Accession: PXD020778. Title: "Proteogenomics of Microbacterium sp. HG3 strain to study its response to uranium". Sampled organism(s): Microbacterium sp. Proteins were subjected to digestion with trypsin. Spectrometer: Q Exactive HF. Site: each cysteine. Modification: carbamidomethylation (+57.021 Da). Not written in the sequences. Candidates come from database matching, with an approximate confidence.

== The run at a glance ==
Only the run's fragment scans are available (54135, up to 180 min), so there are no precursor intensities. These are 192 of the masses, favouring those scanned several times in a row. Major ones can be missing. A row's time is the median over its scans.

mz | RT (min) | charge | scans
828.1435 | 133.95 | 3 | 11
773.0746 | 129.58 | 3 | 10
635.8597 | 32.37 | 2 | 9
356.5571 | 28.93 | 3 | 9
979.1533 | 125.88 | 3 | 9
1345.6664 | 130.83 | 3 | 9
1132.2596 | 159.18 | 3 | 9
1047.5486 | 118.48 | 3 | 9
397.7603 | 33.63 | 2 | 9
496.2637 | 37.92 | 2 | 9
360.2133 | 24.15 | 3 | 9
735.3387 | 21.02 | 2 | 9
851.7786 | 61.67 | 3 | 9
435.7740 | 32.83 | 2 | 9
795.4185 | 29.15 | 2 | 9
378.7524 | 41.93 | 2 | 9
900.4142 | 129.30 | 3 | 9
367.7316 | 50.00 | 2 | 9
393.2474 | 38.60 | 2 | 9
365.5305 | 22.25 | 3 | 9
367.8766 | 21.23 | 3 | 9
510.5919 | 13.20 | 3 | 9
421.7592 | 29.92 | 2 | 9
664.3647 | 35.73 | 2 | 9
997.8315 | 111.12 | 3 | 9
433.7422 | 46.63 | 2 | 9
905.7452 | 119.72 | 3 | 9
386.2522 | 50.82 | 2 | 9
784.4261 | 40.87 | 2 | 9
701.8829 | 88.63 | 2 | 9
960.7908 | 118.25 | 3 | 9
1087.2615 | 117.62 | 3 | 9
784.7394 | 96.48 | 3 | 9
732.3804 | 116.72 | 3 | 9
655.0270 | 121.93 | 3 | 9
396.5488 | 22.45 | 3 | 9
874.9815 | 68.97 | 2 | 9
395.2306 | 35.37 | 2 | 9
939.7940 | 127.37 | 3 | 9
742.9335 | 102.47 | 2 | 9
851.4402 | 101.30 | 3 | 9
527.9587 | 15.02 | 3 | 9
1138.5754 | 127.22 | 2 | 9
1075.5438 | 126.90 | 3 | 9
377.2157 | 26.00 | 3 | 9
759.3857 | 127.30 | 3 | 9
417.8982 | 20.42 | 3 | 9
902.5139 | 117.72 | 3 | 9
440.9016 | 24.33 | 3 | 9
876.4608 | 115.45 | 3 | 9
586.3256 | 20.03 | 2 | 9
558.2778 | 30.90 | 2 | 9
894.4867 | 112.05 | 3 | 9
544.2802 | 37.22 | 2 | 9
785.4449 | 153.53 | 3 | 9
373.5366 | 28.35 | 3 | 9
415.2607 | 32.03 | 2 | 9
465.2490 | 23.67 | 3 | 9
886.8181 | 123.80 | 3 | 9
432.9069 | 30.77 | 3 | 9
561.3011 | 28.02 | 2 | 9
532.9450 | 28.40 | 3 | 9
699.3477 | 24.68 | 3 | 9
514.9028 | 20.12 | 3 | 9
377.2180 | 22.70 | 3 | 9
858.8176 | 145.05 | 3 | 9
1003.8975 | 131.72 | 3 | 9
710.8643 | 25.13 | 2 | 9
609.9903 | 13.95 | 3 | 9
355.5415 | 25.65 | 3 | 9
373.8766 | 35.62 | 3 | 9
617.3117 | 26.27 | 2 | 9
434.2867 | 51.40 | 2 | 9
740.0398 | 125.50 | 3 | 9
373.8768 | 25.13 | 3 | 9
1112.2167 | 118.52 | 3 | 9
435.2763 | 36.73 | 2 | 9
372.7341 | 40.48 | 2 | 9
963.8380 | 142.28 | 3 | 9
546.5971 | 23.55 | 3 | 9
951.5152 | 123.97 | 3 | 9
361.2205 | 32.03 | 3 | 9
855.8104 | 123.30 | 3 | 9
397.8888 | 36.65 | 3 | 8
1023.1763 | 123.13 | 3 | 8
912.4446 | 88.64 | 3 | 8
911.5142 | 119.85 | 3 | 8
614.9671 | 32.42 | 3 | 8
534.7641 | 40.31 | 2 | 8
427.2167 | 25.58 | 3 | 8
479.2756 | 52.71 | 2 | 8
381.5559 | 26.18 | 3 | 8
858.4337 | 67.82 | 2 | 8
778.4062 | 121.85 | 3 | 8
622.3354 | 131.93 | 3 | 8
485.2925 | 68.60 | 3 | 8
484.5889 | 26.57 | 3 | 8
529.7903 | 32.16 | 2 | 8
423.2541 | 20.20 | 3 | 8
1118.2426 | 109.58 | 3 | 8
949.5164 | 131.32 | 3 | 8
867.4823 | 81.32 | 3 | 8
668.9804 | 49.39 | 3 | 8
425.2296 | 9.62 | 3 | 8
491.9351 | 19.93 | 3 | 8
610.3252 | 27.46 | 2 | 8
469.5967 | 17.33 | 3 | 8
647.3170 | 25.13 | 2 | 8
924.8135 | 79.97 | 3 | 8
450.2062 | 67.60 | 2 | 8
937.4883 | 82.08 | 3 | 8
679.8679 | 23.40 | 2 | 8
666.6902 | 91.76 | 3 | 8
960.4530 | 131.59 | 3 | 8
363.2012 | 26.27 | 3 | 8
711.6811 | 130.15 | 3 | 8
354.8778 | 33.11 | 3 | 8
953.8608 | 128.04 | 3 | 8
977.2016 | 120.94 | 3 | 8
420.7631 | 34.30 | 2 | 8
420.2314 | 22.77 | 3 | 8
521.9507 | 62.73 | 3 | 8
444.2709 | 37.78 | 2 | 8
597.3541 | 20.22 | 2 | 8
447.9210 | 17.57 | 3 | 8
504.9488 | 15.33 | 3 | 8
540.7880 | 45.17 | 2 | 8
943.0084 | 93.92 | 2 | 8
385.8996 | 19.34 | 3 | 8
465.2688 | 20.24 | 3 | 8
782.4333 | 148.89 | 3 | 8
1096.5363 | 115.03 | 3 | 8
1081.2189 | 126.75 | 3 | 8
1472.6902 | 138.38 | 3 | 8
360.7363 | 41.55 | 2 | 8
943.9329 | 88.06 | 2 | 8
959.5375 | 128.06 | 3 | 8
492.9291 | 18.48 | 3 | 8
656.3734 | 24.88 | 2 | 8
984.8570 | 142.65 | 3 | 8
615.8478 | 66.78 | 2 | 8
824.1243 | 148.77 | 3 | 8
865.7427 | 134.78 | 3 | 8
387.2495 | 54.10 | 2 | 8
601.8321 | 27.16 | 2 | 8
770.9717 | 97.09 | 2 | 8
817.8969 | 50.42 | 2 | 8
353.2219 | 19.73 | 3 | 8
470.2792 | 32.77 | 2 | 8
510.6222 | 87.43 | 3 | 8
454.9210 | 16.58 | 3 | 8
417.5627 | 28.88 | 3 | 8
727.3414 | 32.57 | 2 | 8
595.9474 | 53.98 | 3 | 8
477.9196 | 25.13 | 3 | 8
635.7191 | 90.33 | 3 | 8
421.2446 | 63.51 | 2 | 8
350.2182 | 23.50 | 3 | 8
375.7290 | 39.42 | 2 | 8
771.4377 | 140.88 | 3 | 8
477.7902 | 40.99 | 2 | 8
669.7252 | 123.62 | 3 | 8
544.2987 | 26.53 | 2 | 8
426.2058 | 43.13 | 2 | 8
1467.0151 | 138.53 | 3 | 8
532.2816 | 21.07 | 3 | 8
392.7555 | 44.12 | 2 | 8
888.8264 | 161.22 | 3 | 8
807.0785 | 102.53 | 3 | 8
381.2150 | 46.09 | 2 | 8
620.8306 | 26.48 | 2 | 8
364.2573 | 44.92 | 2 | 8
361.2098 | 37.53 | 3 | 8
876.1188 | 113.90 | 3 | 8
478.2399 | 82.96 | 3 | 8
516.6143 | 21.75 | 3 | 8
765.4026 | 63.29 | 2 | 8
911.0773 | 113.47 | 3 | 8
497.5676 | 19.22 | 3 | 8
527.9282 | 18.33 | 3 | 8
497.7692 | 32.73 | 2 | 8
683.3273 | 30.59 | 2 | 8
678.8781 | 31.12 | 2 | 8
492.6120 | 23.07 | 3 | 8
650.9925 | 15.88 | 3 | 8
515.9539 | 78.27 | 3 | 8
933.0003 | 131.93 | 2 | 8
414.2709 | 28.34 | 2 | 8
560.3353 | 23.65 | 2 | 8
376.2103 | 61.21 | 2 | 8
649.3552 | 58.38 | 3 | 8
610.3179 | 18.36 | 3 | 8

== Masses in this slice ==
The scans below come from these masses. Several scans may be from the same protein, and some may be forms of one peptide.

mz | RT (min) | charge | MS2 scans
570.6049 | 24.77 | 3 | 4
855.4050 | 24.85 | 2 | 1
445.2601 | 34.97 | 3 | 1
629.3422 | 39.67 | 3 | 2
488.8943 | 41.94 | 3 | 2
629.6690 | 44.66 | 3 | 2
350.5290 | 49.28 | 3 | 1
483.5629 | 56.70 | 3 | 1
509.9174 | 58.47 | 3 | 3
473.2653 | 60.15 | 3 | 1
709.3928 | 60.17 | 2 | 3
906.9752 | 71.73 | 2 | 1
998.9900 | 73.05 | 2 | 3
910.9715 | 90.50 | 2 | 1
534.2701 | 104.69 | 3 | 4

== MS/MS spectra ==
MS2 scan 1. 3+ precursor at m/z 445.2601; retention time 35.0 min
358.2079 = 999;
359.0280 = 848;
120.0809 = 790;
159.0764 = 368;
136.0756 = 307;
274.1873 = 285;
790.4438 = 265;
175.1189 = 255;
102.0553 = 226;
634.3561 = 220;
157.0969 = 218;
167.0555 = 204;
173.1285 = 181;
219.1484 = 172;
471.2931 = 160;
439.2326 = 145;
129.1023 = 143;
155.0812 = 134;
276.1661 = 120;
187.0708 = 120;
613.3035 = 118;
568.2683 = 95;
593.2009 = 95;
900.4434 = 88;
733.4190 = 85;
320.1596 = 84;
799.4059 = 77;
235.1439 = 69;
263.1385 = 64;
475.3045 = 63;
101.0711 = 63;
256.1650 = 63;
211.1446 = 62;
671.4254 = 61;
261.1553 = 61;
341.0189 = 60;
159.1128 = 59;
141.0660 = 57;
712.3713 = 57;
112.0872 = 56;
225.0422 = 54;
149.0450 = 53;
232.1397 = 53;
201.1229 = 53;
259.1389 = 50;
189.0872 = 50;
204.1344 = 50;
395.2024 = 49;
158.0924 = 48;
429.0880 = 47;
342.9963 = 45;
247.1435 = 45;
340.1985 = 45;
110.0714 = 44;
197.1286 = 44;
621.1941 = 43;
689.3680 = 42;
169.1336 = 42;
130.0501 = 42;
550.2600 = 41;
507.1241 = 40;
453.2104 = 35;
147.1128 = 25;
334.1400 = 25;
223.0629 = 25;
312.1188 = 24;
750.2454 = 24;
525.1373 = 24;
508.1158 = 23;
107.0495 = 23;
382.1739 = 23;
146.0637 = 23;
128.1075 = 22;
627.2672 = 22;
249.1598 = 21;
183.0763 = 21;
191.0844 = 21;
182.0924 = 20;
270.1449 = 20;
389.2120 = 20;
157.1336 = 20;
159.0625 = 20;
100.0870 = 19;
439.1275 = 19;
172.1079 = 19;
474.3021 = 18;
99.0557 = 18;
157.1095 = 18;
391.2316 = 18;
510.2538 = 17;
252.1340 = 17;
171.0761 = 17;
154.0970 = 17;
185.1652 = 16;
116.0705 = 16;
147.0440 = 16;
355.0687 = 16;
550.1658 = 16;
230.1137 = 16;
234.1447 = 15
Peptide: no peptide assigned
A peptide near this m/z would explain some peaks: VGVYIPGGK, 2+, precursor 445.26. Ions: y1 147.1128, b2 157.0969, y2 204.1344, b3 256.1650, y3 261.1553, y4 358.2079, y5 471.2931, y6 634.3561, y7 733.4190, y8 790.4438

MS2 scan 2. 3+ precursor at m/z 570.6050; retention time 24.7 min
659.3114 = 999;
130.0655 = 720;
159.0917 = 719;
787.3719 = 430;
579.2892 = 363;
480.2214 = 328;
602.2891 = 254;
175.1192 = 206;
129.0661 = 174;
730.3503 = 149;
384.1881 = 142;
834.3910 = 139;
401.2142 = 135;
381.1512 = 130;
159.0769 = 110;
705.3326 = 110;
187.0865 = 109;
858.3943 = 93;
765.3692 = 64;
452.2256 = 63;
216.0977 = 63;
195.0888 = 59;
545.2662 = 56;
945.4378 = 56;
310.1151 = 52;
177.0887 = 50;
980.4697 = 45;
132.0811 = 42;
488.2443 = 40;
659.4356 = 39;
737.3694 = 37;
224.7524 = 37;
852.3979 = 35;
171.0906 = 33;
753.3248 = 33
Peptide: GHDAVVWSAGAGGGSPER, probability 99%
Peak identities: [(129.0661, "internal-AG"), (159.0769, "internal-SA"), (159.0917, "Imm-W"), (175.1192, "y1"), (195.0888, "b2"), (216.0977, "internal-SAG"), (310.1151, "b3"), (381.1512, "b4"), (384.1881, "y3-NH3"), (401.2142, "y3"), (452.2256, "a5"), (480.2214, "b5"), (488.2443, "y4"), (545.2662, "y5"), (579.2892, "b6"), (602.2891, "y6"), (659.3114, "y7"), (730.3503, "y8"), (737.3694, "a7"), (765.3692, "b7"), (787.3719, "y9"), (834.3910, "b8-H2O"), (852.3979, "b8"), (945.4378, "y11"), (980.4697, "b10")]

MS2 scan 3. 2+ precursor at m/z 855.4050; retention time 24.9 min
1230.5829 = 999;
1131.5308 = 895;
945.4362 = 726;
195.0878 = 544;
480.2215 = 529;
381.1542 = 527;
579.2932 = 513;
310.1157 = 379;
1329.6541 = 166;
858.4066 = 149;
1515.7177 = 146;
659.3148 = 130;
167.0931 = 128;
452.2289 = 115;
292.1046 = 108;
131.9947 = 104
The same neutral mass as scan 2, at another charge and at about the same time. Recurring here: scan 2's b2, b3, b4, b5, b6, y7 and y11.
Peptide: GHDAVVWSAGAGGGSPER, probability 90%
Peak identities: [(167.0931, "a2"), (195.0878, "b2"), (292.1046, "b3-H2O"), (310.1157, "b3"), (381.1542, "b4"), (452.2289, "a5"), (480.2215, "b5"), (579.2932, "b6"), (659.3148, "y7"), (858.4066, "y10"), (945.4362, "y11"), (1131.5308, "y12"), (1230.5829, "y13"), (1329.6541, "y14"), (1515.7177, "y16")]

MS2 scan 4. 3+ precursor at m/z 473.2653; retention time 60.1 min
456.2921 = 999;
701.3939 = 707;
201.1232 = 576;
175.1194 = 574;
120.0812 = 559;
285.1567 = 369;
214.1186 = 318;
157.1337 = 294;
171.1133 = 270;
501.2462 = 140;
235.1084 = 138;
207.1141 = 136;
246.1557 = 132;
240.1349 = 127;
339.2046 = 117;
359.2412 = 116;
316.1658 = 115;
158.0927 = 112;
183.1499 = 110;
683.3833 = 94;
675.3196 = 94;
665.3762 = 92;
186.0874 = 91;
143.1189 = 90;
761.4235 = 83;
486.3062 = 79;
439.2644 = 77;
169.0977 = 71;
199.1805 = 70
Peptide: VNAVSFVGSTPIAR, probability 99%
Peak identities: [(120.0812, "Imm-F"), (143.1189, "internal-AV-CO"), (158.0927, "y1-NH3"), (171.1133, "internal-AV"), (175.1194, "y1"), (186.0874, "internal-NA"), (207.1141, "internal-SF-CO"), (214.1186, "b2"), (235.1084, "internal-SF"), (246.1557, "y2"), (285.1567, "b3"), (359.2412, "y3"), (439.2644, "y4-NH3"), (456.2921, "y4"), (683.3833, "y7-H2O"), (701.3939, "y7")]

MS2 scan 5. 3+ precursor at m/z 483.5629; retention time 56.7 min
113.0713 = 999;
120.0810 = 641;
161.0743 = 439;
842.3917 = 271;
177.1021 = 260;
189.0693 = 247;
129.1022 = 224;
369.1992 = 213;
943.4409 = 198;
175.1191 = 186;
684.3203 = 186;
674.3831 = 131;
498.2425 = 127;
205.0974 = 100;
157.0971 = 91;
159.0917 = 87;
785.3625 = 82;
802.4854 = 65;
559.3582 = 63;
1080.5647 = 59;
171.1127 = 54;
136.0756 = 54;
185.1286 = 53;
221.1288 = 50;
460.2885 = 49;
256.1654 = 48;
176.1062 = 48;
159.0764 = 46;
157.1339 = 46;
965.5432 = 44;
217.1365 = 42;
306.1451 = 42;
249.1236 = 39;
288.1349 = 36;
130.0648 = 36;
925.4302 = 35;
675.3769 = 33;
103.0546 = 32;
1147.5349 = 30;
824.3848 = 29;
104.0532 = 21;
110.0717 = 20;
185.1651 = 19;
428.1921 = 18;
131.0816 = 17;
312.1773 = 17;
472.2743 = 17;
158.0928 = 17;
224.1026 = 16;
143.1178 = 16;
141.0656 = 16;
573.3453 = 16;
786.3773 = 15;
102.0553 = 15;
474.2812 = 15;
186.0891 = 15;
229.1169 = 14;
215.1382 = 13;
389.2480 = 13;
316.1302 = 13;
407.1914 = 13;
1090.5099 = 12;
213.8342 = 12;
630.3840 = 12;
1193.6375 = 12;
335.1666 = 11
Peptide: GMLGFTGTWEGHR, probability 99%
Protein: Purine-nucleoside phosphorylase (deoD, A0ACD4B787, Microbacterium maritypicum)
Peak identities: [(102.0553, "Imm-E"), (104.0532, "Imm-M"), (110.0717, "Imm-H"), (120.0810, "Imm-F"), (131.0816, "internal-TG-CO"), (141.0656, "internal-TG-H2O"), (143.1178, "internal-LG-CO"), (158.0928, "y1-NH3"), (159.0764, "internal-TG"), (159.0917, "Imm-W"), (161.0743, "a2"), (171.1127, "internal-LG"), (175.1191, "y1"), (177.1021, "internal-GF-CO"), (189.0693, "b2"), (205.0974, "internal-GF"), (221.1288, "internal-FT-CO"), (249.1236, "internal-FT"), (288.1349, "internal-TW"), (306.1451, "internal-GFT"), (312.1773, "y2"), (316.1302, "internal-WE"), (369.1992, "y3"), (407.1914, "internal-FTGT"), (498.2425, "y4"), (684.3203, "y5"), (785.3625, "y6"), (824.3848, "y7-H2O"), (842.3917, "y7"), (925.4302, "y8-H2O"), (943.4409, "y8"), (1090.5099, "y9"), (1147.5349, "y10")]
Likely also present: VGVIDYKDVATLR, 3+, precursor 483.61. Ions: b2 157.0971, b3 256.1654, y3 389.2480, y4 460.2885, y5 559.3582, y6 674.3831, y8 965.5432, y9 1080.5647

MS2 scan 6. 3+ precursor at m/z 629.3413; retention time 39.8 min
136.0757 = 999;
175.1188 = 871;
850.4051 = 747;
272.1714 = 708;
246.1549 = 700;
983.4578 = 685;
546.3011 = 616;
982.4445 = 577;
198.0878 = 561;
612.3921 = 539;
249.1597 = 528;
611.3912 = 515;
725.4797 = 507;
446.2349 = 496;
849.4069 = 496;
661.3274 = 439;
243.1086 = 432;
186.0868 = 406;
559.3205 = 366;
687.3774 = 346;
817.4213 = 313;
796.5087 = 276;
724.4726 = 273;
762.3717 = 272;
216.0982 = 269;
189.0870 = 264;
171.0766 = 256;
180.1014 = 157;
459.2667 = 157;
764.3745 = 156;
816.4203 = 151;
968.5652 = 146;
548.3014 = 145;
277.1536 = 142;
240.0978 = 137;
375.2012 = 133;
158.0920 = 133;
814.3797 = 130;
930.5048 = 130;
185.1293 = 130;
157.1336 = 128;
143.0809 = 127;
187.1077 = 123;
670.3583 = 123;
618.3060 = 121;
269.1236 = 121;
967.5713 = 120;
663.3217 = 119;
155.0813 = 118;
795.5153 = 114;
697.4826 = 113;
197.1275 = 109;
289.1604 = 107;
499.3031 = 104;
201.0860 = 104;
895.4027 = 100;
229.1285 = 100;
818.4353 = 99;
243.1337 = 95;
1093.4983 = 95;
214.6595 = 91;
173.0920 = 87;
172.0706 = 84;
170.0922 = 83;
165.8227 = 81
Peptide: IRDIIIANGASTDSGINR, probability 99%
Protein: Purine-nucleoside phosphorylase (deoD, A0ACD4B787, Microbacterium maritypicum)
Peak identities: [(158.0920, "y1-NH3"), (175.1188, "y1"), (198.0878, "internal-GAS-H2O"), (216.0982, "internal-GAS"), (243.1086, "internal-ANG"), (289.1604, "y2"), (459.2667, "y4"), (546.3011, "y5"), (611.3912, "b5"), (661.3274, "y6"), (724.4726, "b6"), (762.3717, "y7"), (795.5153, "b7"), (849.4069, "y8")]

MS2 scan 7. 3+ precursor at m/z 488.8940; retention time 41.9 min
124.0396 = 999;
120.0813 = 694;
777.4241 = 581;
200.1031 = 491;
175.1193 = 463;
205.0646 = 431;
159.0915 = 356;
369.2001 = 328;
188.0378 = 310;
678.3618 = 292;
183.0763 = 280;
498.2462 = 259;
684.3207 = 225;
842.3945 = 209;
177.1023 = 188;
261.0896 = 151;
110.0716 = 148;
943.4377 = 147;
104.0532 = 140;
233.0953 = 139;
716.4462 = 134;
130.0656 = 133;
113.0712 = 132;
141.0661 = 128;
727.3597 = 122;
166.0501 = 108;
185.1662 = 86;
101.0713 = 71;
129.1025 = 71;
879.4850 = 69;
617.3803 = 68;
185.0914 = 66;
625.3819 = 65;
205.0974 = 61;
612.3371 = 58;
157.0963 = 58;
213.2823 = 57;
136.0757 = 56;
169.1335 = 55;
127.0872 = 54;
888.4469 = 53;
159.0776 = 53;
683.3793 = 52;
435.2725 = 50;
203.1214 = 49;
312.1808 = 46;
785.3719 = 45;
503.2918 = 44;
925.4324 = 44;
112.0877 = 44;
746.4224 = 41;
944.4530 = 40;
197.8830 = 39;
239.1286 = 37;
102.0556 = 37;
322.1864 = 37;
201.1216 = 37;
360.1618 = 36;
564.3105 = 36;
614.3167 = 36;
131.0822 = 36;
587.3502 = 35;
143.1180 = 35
Against scan 5, this peptide measures about 15.99 Da heavier. The peaks in common include scan 5's y1, y2, y3, y4, y5, y6, y7 and y8. Shifted by that mass: that scan's b2 to 205.0646.
Peptide: GM(+15.99)LGFTGTWEGHR, probability 99%
Protein: Purine-nucleoside phosphorylase (deoD, A0ACD4B787, Microbacterium maritypicum)
Peak identities: [(102.0556, "Imm-E"), (104.0532, "Imm-M"), (110.0716, "Imm-H"), (112.0877, "Imm-R-NH3"), (120.0813, "Imm-F"), (141.0661, "b2-CH4SO"), (159.0915, "Imm-W"), (175.1193, "y1"), (205.0646, "b2"), (312.1808, "y2"), (369.2001, "y3"), (498.2462, "y4"), (684.3207, "y5"), (785.3719, "y6"), (842.3945, "y7"), (925.4324, "y8-H2O"), (943.4377, "y8")]

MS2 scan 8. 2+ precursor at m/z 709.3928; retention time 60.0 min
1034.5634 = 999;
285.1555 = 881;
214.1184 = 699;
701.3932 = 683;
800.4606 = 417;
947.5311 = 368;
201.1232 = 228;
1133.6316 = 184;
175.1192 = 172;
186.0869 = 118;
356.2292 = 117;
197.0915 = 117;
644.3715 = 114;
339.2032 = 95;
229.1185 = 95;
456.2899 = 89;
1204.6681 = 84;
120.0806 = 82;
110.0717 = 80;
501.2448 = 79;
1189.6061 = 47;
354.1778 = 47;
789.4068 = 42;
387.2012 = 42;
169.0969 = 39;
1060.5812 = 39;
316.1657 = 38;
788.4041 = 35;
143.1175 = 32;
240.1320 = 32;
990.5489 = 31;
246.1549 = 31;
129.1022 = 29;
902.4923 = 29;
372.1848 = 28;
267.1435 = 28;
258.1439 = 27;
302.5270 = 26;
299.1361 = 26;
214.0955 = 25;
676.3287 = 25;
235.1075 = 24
Same neutral mass as scan 4, at another charge and at about the same time. Recurring here: that scan's b2, b3, y1, y2, y4 and y7.
Peptide: VNAVSFVGSTPIAR, probability 99%
Peak identities: [(120.0806, "Imm-F"), (175.1192, "y1"), (186.0869, "internal-NA"), (197.0915, "b2-NH3"), (214.1184, "b2"), (235.1075, "internal-SF"), (240.1320, "internal-AVS-H2O"), (246.1549, "y2"), (258.1439, "internal-AVS"), (267.1435, "b3-H2O"), (285.1555, "b3"), (372.1848, "internal-NAVS"), (456.2899, "y4"), (644.3715, "y6"), (701.3932, "y7"), (800.4606, "y8"), (947.5311, "y9"), (1034.5634, "y10"), (1133.6316, "y11"), (1204.6681, "y12")]

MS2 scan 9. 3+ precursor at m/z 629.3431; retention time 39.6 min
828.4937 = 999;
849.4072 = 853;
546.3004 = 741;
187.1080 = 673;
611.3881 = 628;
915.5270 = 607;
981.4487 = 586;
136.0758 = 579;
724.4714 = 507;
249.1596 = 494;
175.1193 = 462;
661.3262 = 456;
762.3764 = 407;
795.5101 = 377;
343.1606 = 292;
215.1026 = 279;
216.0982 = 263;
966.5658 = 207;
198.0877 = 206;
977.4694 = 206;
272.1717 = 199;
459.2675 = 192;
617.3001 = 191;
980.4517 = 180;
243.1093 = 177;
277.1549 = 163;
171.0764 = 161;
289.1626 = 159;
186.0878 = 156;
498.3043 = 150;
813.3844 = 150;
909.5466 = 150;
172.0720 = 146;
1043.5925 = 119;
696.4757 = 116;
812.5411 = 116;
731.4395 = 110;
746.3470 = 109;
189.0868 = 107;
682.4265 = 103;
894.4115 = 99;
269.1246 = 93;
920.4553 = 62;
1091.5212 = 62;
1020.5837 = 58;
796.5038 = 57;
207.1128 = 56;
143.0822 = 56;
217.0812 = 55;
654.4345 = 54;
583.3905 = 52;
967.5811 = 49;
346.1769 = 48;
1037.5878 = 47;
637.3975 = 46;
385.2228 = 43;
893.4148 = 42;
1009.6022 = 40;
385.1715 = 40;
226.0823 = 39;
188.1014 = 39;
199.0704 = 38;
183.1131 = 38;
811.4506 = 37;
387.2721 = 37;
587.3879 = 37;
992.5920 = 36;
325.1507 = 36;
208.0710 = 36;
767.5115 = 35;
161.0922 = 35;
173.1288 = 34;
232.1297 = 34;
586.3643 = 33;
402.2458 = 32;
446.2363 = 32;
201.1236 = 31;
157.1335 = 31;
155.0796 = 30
The same precursor as scan 6 and at about the same time. Shared peaks include scan 6's b7, y1, y2, y4, y5, y6, y7 and y8.
Peptide: IRDIIIANGASTDSGINR, probability 99%
Protein: Purine-nucleoside phosphorylase (deoD, A0ACD4B787, Microbacterium maritypicum)
Peak identities: [(175.1193, "y1"), (198.0877, "internal-GAS-H2O"), (216.0982, "internal-GAS"), (243.1093, "internal-ANG"), (289.1626, "y2"), (385.2228, "b3"), (402.2458, "y3"), (459.2675, "y4"), (498.3043, "b4"), (546.3004, "y5"), (583.3905, "a5"), (611.3881, "b5"), (661.3262, "y6"), (696.4757, "a6"), (724.4714, "b6"), (762.3764, "y7"), (767.5115, "a7"), (795.5101, "b7"), (849.4072, "y8"), (909.5466, "b8"), (920.4553, "y9"), (966.5658, "b9"), (977.4694, "y10"), (1020.5837, "b10-NH3"), (1091.5212, "y11")]

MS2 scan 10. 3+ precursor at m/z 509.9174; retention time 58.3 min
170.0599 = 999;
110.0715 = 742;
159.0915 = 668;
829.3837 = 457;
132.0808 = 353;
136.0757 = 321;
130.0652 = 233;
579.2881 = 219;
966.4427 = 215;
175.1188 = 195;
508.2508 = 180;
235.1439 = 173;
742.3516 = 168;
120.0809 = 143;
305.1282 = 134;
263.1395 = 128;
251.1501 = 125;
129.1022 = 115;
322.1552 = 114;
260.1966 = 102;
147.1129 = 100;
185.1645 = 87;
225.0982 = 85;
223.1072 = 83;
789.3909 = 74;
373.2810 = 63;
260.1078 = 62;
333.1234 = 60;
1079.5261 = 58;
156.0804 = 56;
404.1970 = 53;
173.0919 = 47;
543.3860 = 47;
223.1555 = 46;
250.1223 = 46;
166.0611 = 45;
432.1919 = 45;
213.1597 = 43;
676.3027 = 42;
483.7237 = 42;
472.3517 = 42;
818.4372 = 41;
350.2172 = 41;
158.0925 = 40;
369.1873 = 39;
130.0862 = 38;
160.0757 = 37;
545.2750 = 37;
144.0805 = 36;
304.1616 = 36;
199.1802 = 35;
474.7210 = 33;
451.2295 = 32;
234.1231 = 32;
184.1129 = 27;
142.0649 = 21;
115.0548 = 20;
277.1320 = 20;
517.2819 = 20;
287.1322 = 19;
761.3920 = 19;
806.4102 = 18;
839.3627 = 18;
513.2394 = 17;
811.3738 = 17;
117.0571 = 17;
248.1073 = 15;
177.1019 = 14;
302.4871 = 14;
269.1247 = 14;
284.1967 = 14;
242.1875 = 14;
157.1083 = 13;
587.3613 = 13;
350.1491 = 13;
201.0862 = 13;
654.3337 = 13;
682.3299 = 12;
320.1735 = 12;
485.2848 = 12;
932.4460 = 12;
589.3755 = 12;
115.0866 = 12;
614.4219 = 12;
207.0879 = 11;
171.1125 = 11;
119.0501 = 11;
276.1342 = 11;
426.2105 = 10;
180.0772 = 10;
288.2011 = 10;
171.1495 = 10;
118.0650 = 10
Peptide: WYVIHSYAGFER, probability 99%
Protein: Transcription termination/antitermination protein NusG (nusG, A0AAJ5SHC6, Microbacterium maritypicum)
Peak identities: [(110.0715, "Imm-H"), (120.0809, "Imm-F"), (136.0757, "Imm-Y"), (157.1083, "y1-H2O"), (158.0925, "y1-NH3"), (159.0915, "Imm-W"), (175.1188, "y1"), (185.1645, "internal-VI-CO"), (207.0879, "internal-HS-H2O"), (213.1597, "internal-VI"), (223.1555, "internal-IH-CO"), (225.0982, "internal-HS"), (235.1439, "internal-YV-CO"), (251.1501, "internal-IH"), (263.1395, "internal-YV"), (276.1342, "internal-AGF"), (287.1322, "y2-NH3"), (304.1616, "y2"), (322.1552, "a2"), (350.1491, "b2"), (350.2172, "internal-VIH"), (451.2295, "y3"), (474.7210, "y8-H2O^2"), (483.7237, "y8^2"), (508.2508, "y4"), (579.2881, "y5"), (742.3516, "y6"), (811.3738, "y7-H2O"), (829.3837, "y7"), (966.4427, "y8"), (1079.5261, "y9")]

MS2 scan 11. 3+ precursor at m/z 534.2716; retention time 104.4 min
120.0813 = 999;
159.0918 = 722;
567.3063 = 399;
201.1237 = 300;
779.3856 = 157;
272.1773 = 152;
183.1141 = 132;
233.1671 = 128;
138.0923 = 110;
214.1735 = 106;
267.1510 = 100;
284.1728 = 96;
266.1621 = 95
Peptide: EVWIFFPDPWHK, probability 90%
Protein: tRNA (guanine-N(7)-)-methyltransferase (trmB, A0AAJ5V6S3, Microbacterium maritypicum)
Peak identities: [(120.0813, "Imm-F"), (159.0918, "Imm-W"), (201.1237, "a2"), (266.1621, "y2-H2O"), (284.1728, "y2"), (567.3063, "y4"), (779.3856, "y6")]

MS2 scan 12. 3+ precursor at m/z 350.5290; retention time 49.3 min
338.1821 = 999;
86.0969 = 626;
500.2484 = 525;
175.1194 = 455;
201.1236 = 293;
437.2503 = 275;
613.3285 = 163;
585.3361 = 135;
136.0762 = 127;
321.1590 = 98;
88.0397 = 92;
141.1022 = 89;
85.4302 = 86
Peptide: DIRDLVYR, probability 99%
Protein: tRNA (guanine-N(7)-)-methyltransferase (trmB, A0AAJ5V6S3, Microbacterium maritypicum)
Peak identities: [(86.0969, "Imm-L/I"), (88.0397, "a1"), (136.0762, "Imm-Y"), (175.1194, "y1"), (201.1236, "a2"), (321.1590, "y2-NH3"), (338.1821, "y2"), (437.2503, "y3"), (500.2484, "b4"), (585.3361, "a5"), (613.3285, "b5")]

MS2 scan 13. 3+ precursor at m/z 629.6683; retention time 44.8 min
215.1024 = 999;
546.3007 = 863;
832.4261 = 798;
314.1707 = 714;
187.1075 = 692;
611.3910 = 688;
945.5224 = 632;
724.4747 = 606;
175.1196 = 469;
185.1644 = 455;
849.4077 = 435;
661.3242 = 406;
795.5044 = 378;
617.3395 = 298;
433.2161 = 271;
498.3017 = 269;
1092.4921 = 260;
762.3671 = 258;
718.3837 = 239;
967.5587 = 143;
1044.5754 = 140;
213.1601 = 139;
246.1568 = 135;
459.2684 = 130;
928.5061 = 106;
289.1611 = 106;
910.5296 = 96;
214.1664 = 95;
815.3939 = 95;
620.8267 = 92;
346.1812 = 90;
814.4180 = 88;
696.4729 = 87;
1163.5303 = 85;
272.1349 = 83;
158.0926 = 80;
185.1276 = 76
Relative to scan 9, this peptide measures about 0.98 Da heavier. Shared peaks include scan 9's b7, y1, y2, y4, y5, y6, y7 and y8. Moved by the same mass: that scan's b8 to 910.5296, b9 to 967.5587, y11 to 1092.4921.
Peptide: IRDIIIAN(+0.98)GASTDSGINR, probability 98%
Protein: Purine-nucleoside phosphorylase (deoD, A0ACD4B787, Microbacterium maritypicum)
Peak identities: [(158.0926, "y1-NH3"), (175.1196, "y1"), (185.1276, "internal-IA"), (272.1349, "y2-NH3"), (289.1611, "y2"), (459.2684, "y4"), (498.3017, "b4"), (546.3007, "y5"), (611.3910, "b5"), (661.3242, "y6"), (696.4729, "a6"), (724.4747, "b6"), (762.3671, "y7"), (795.5044, "b7"), (849.4077, "y8"), (910.5296, "b8"), (967.5587, "b9"), (1092.4921, "y11"), (1163.5303, "y12")]

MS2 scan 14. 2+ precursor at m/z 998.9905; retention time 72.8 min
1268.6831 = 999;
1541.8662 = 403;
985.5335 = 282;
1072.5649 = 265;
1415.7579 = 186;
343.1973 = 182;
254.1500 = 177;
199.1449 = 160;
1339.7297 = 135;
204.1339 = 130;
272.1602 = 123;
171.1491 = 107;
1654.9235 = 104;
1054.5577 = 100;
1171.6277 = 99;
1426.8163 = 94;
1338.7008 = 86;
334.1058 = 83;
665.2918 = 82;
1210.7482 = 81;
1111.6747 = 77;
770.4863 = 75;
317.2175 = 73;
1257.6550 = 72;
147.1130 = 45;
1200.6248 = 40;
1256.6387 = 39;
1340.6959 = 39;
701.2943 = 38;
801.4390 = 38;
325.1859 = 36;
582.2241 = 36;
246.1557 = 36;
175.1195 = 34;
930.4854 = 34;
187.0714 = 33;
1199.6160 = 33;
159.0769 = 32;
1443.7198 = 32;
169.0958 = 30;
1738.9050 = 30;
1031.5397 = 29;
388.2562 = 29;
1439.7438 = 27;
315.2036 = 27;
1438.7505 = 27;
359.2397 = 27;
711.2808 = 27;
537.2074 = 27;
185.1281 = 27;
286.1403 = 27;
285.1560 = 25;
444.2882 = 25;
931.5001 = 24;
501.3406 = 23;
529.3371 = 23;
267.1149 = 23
Peptide: FTGEM(+15.99)FPVSPETEAVIAR, probability 99%
Peak identities: [(159.0769, "internal-TG"), (175.1195, "y1"), (185.1281, "internal-IA"), (187.0714, "internal-GE"), (246.1557, "y2"), (334.1058, "internal-GEM(+15.99)"), (359.2397, "y3"), (582.2241, "b5"), (665.2918, "b6-CH4SO"), (711.2808, "b6-H2O"), (985.5335, "y9"), (1054.5577, "y10-H2O"), (1072.5649, "y10"), (1171.6277, "y11"), (1268.6831, "y12"), (1415.7579, "y13")]
Likely also present: VVVNAGERVEVGEVIADGPATENGELALGK, 3+, precursor 998.19. Ions: y1 147.1130, b2 199.1449, y2 204.1339, y3 317.2175, y4 388.2562, y5 501.3406, y9 930.4854, y10 1031.5397, b13 1338.7008

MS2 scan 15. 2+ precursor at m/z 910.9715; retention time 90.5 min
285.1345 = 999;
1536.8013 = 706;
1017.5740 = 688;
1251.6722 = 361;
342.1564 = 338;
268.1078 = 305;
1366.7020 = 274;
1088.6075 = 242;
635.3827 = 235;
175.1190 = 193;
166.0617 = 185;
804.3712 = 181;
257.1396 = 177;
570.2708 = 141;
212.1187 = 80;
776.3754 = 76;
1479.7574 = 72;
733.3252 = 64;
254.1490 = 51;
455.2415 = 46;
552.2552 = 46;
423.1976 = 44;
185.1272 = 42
Peptide: FHGLDYAPVADFSLLR, probability 99%
Protein: Purine-nucleoside phosphorylase (deoD, A0ACD4B787, Microbacterium maritypicum)
Peak identities: [(175.1190, "y1"), (257.1396, "a2"), (285.1345, "b2"), (342.1564, "b3"), (423.1976, "internal-HGLD"), (455.2415, "b4"), (552.2552, "b5-H2O"), (570.2708, "b5"), (635.3827, "y5"), (733.3252, "b6"), (776.3754, "a7"), (804.3712, "b7"), (1017.5740, "y9"), (1088.6075, "y10"), (1251.6722, "y11"), (1366.7020, "y12"), (1536.8013, "y14")]

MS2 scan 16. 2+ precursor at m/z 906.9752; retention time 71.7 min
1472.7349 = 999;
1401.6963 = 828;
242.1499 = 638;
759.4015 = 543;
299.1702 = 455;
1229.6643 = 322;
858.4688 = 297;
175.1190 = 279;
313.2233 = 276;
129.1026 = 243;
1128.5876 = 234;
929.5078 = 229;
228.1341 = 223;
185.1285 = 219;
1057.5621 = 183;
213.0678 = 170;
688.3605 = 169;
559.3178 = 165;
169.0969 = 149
Peptide: IAGVAGDTAQAVAEAELAR, probability 99%
Peak identities: [(175.1190, "y1"), (185.1285, "b2"), (228.1341, "internal-AGV"), (242.1499, "b3"), (299.1702, "internal-QAV"), (559.3178, "y5"), (688.3605, "y6"), (759.4015, "y7"), (858.4688, "y8"), (929.5078, "y9"), (1057.5621, "y10"), (1401.6963, "y14"), (1472.7349, "y15")]

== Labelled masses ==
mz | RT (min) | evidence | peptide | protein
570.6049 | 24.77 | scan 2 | GHDAVVWSAGAGGGSPER | -
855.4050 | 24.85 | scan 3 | GHDAVVWSAGAGGGSPER | -
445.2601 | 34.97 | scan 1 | unassigned | -
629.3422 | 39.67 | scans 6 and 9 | IRDIIIANGASTDSGINR | deoD
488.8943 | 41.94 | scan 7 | GM(+15.99)LGFTGTWEGHR | deoD
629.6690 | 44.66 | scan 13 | IRDIIIAN(+0.98)GASTDSGINR | deoD
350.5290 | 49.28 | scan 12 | DIRDLVYR | trmB
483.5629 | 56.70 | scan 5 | GMLGFTGTWEGHR | deoD
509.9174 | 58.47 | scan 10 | WYVIHSYAGFER | nusG
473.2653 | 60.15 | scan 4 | VNAVSFVGSTPIAR | -
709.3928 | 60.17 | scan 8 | VNAVSFVGSTPIAR | -
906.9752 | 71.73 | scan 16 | IAGVAGDTAQAVAEAELAR | -
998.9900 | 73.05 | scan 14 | FTGEM(+15.99)FPVSPETEAVIAR | -
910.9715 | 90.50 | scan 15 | FHGLDYAPVADFSLLR | deoD
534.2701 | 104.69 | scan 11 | EVWIFFPDPWHK | trmB

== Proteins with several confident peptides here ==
- Scans 5, 6, 7, 9, 13 and 15: 3 peptides of Purine-nucleoside phosphorylase (deoD, A0ACD4B787, Microbacterium maritypicum). These scans cover residues 44-56, 100-117 and 120-135 of its 236 residues.
- Scans 11 and 12: 2 peptides of tRNA (guanine-N(7)-)-methyltransferase (trmB, A0AAJ5V6S3, Microbacterium maritypicum). These scans cover residues 138-149 and 229-236 of its 241 residues.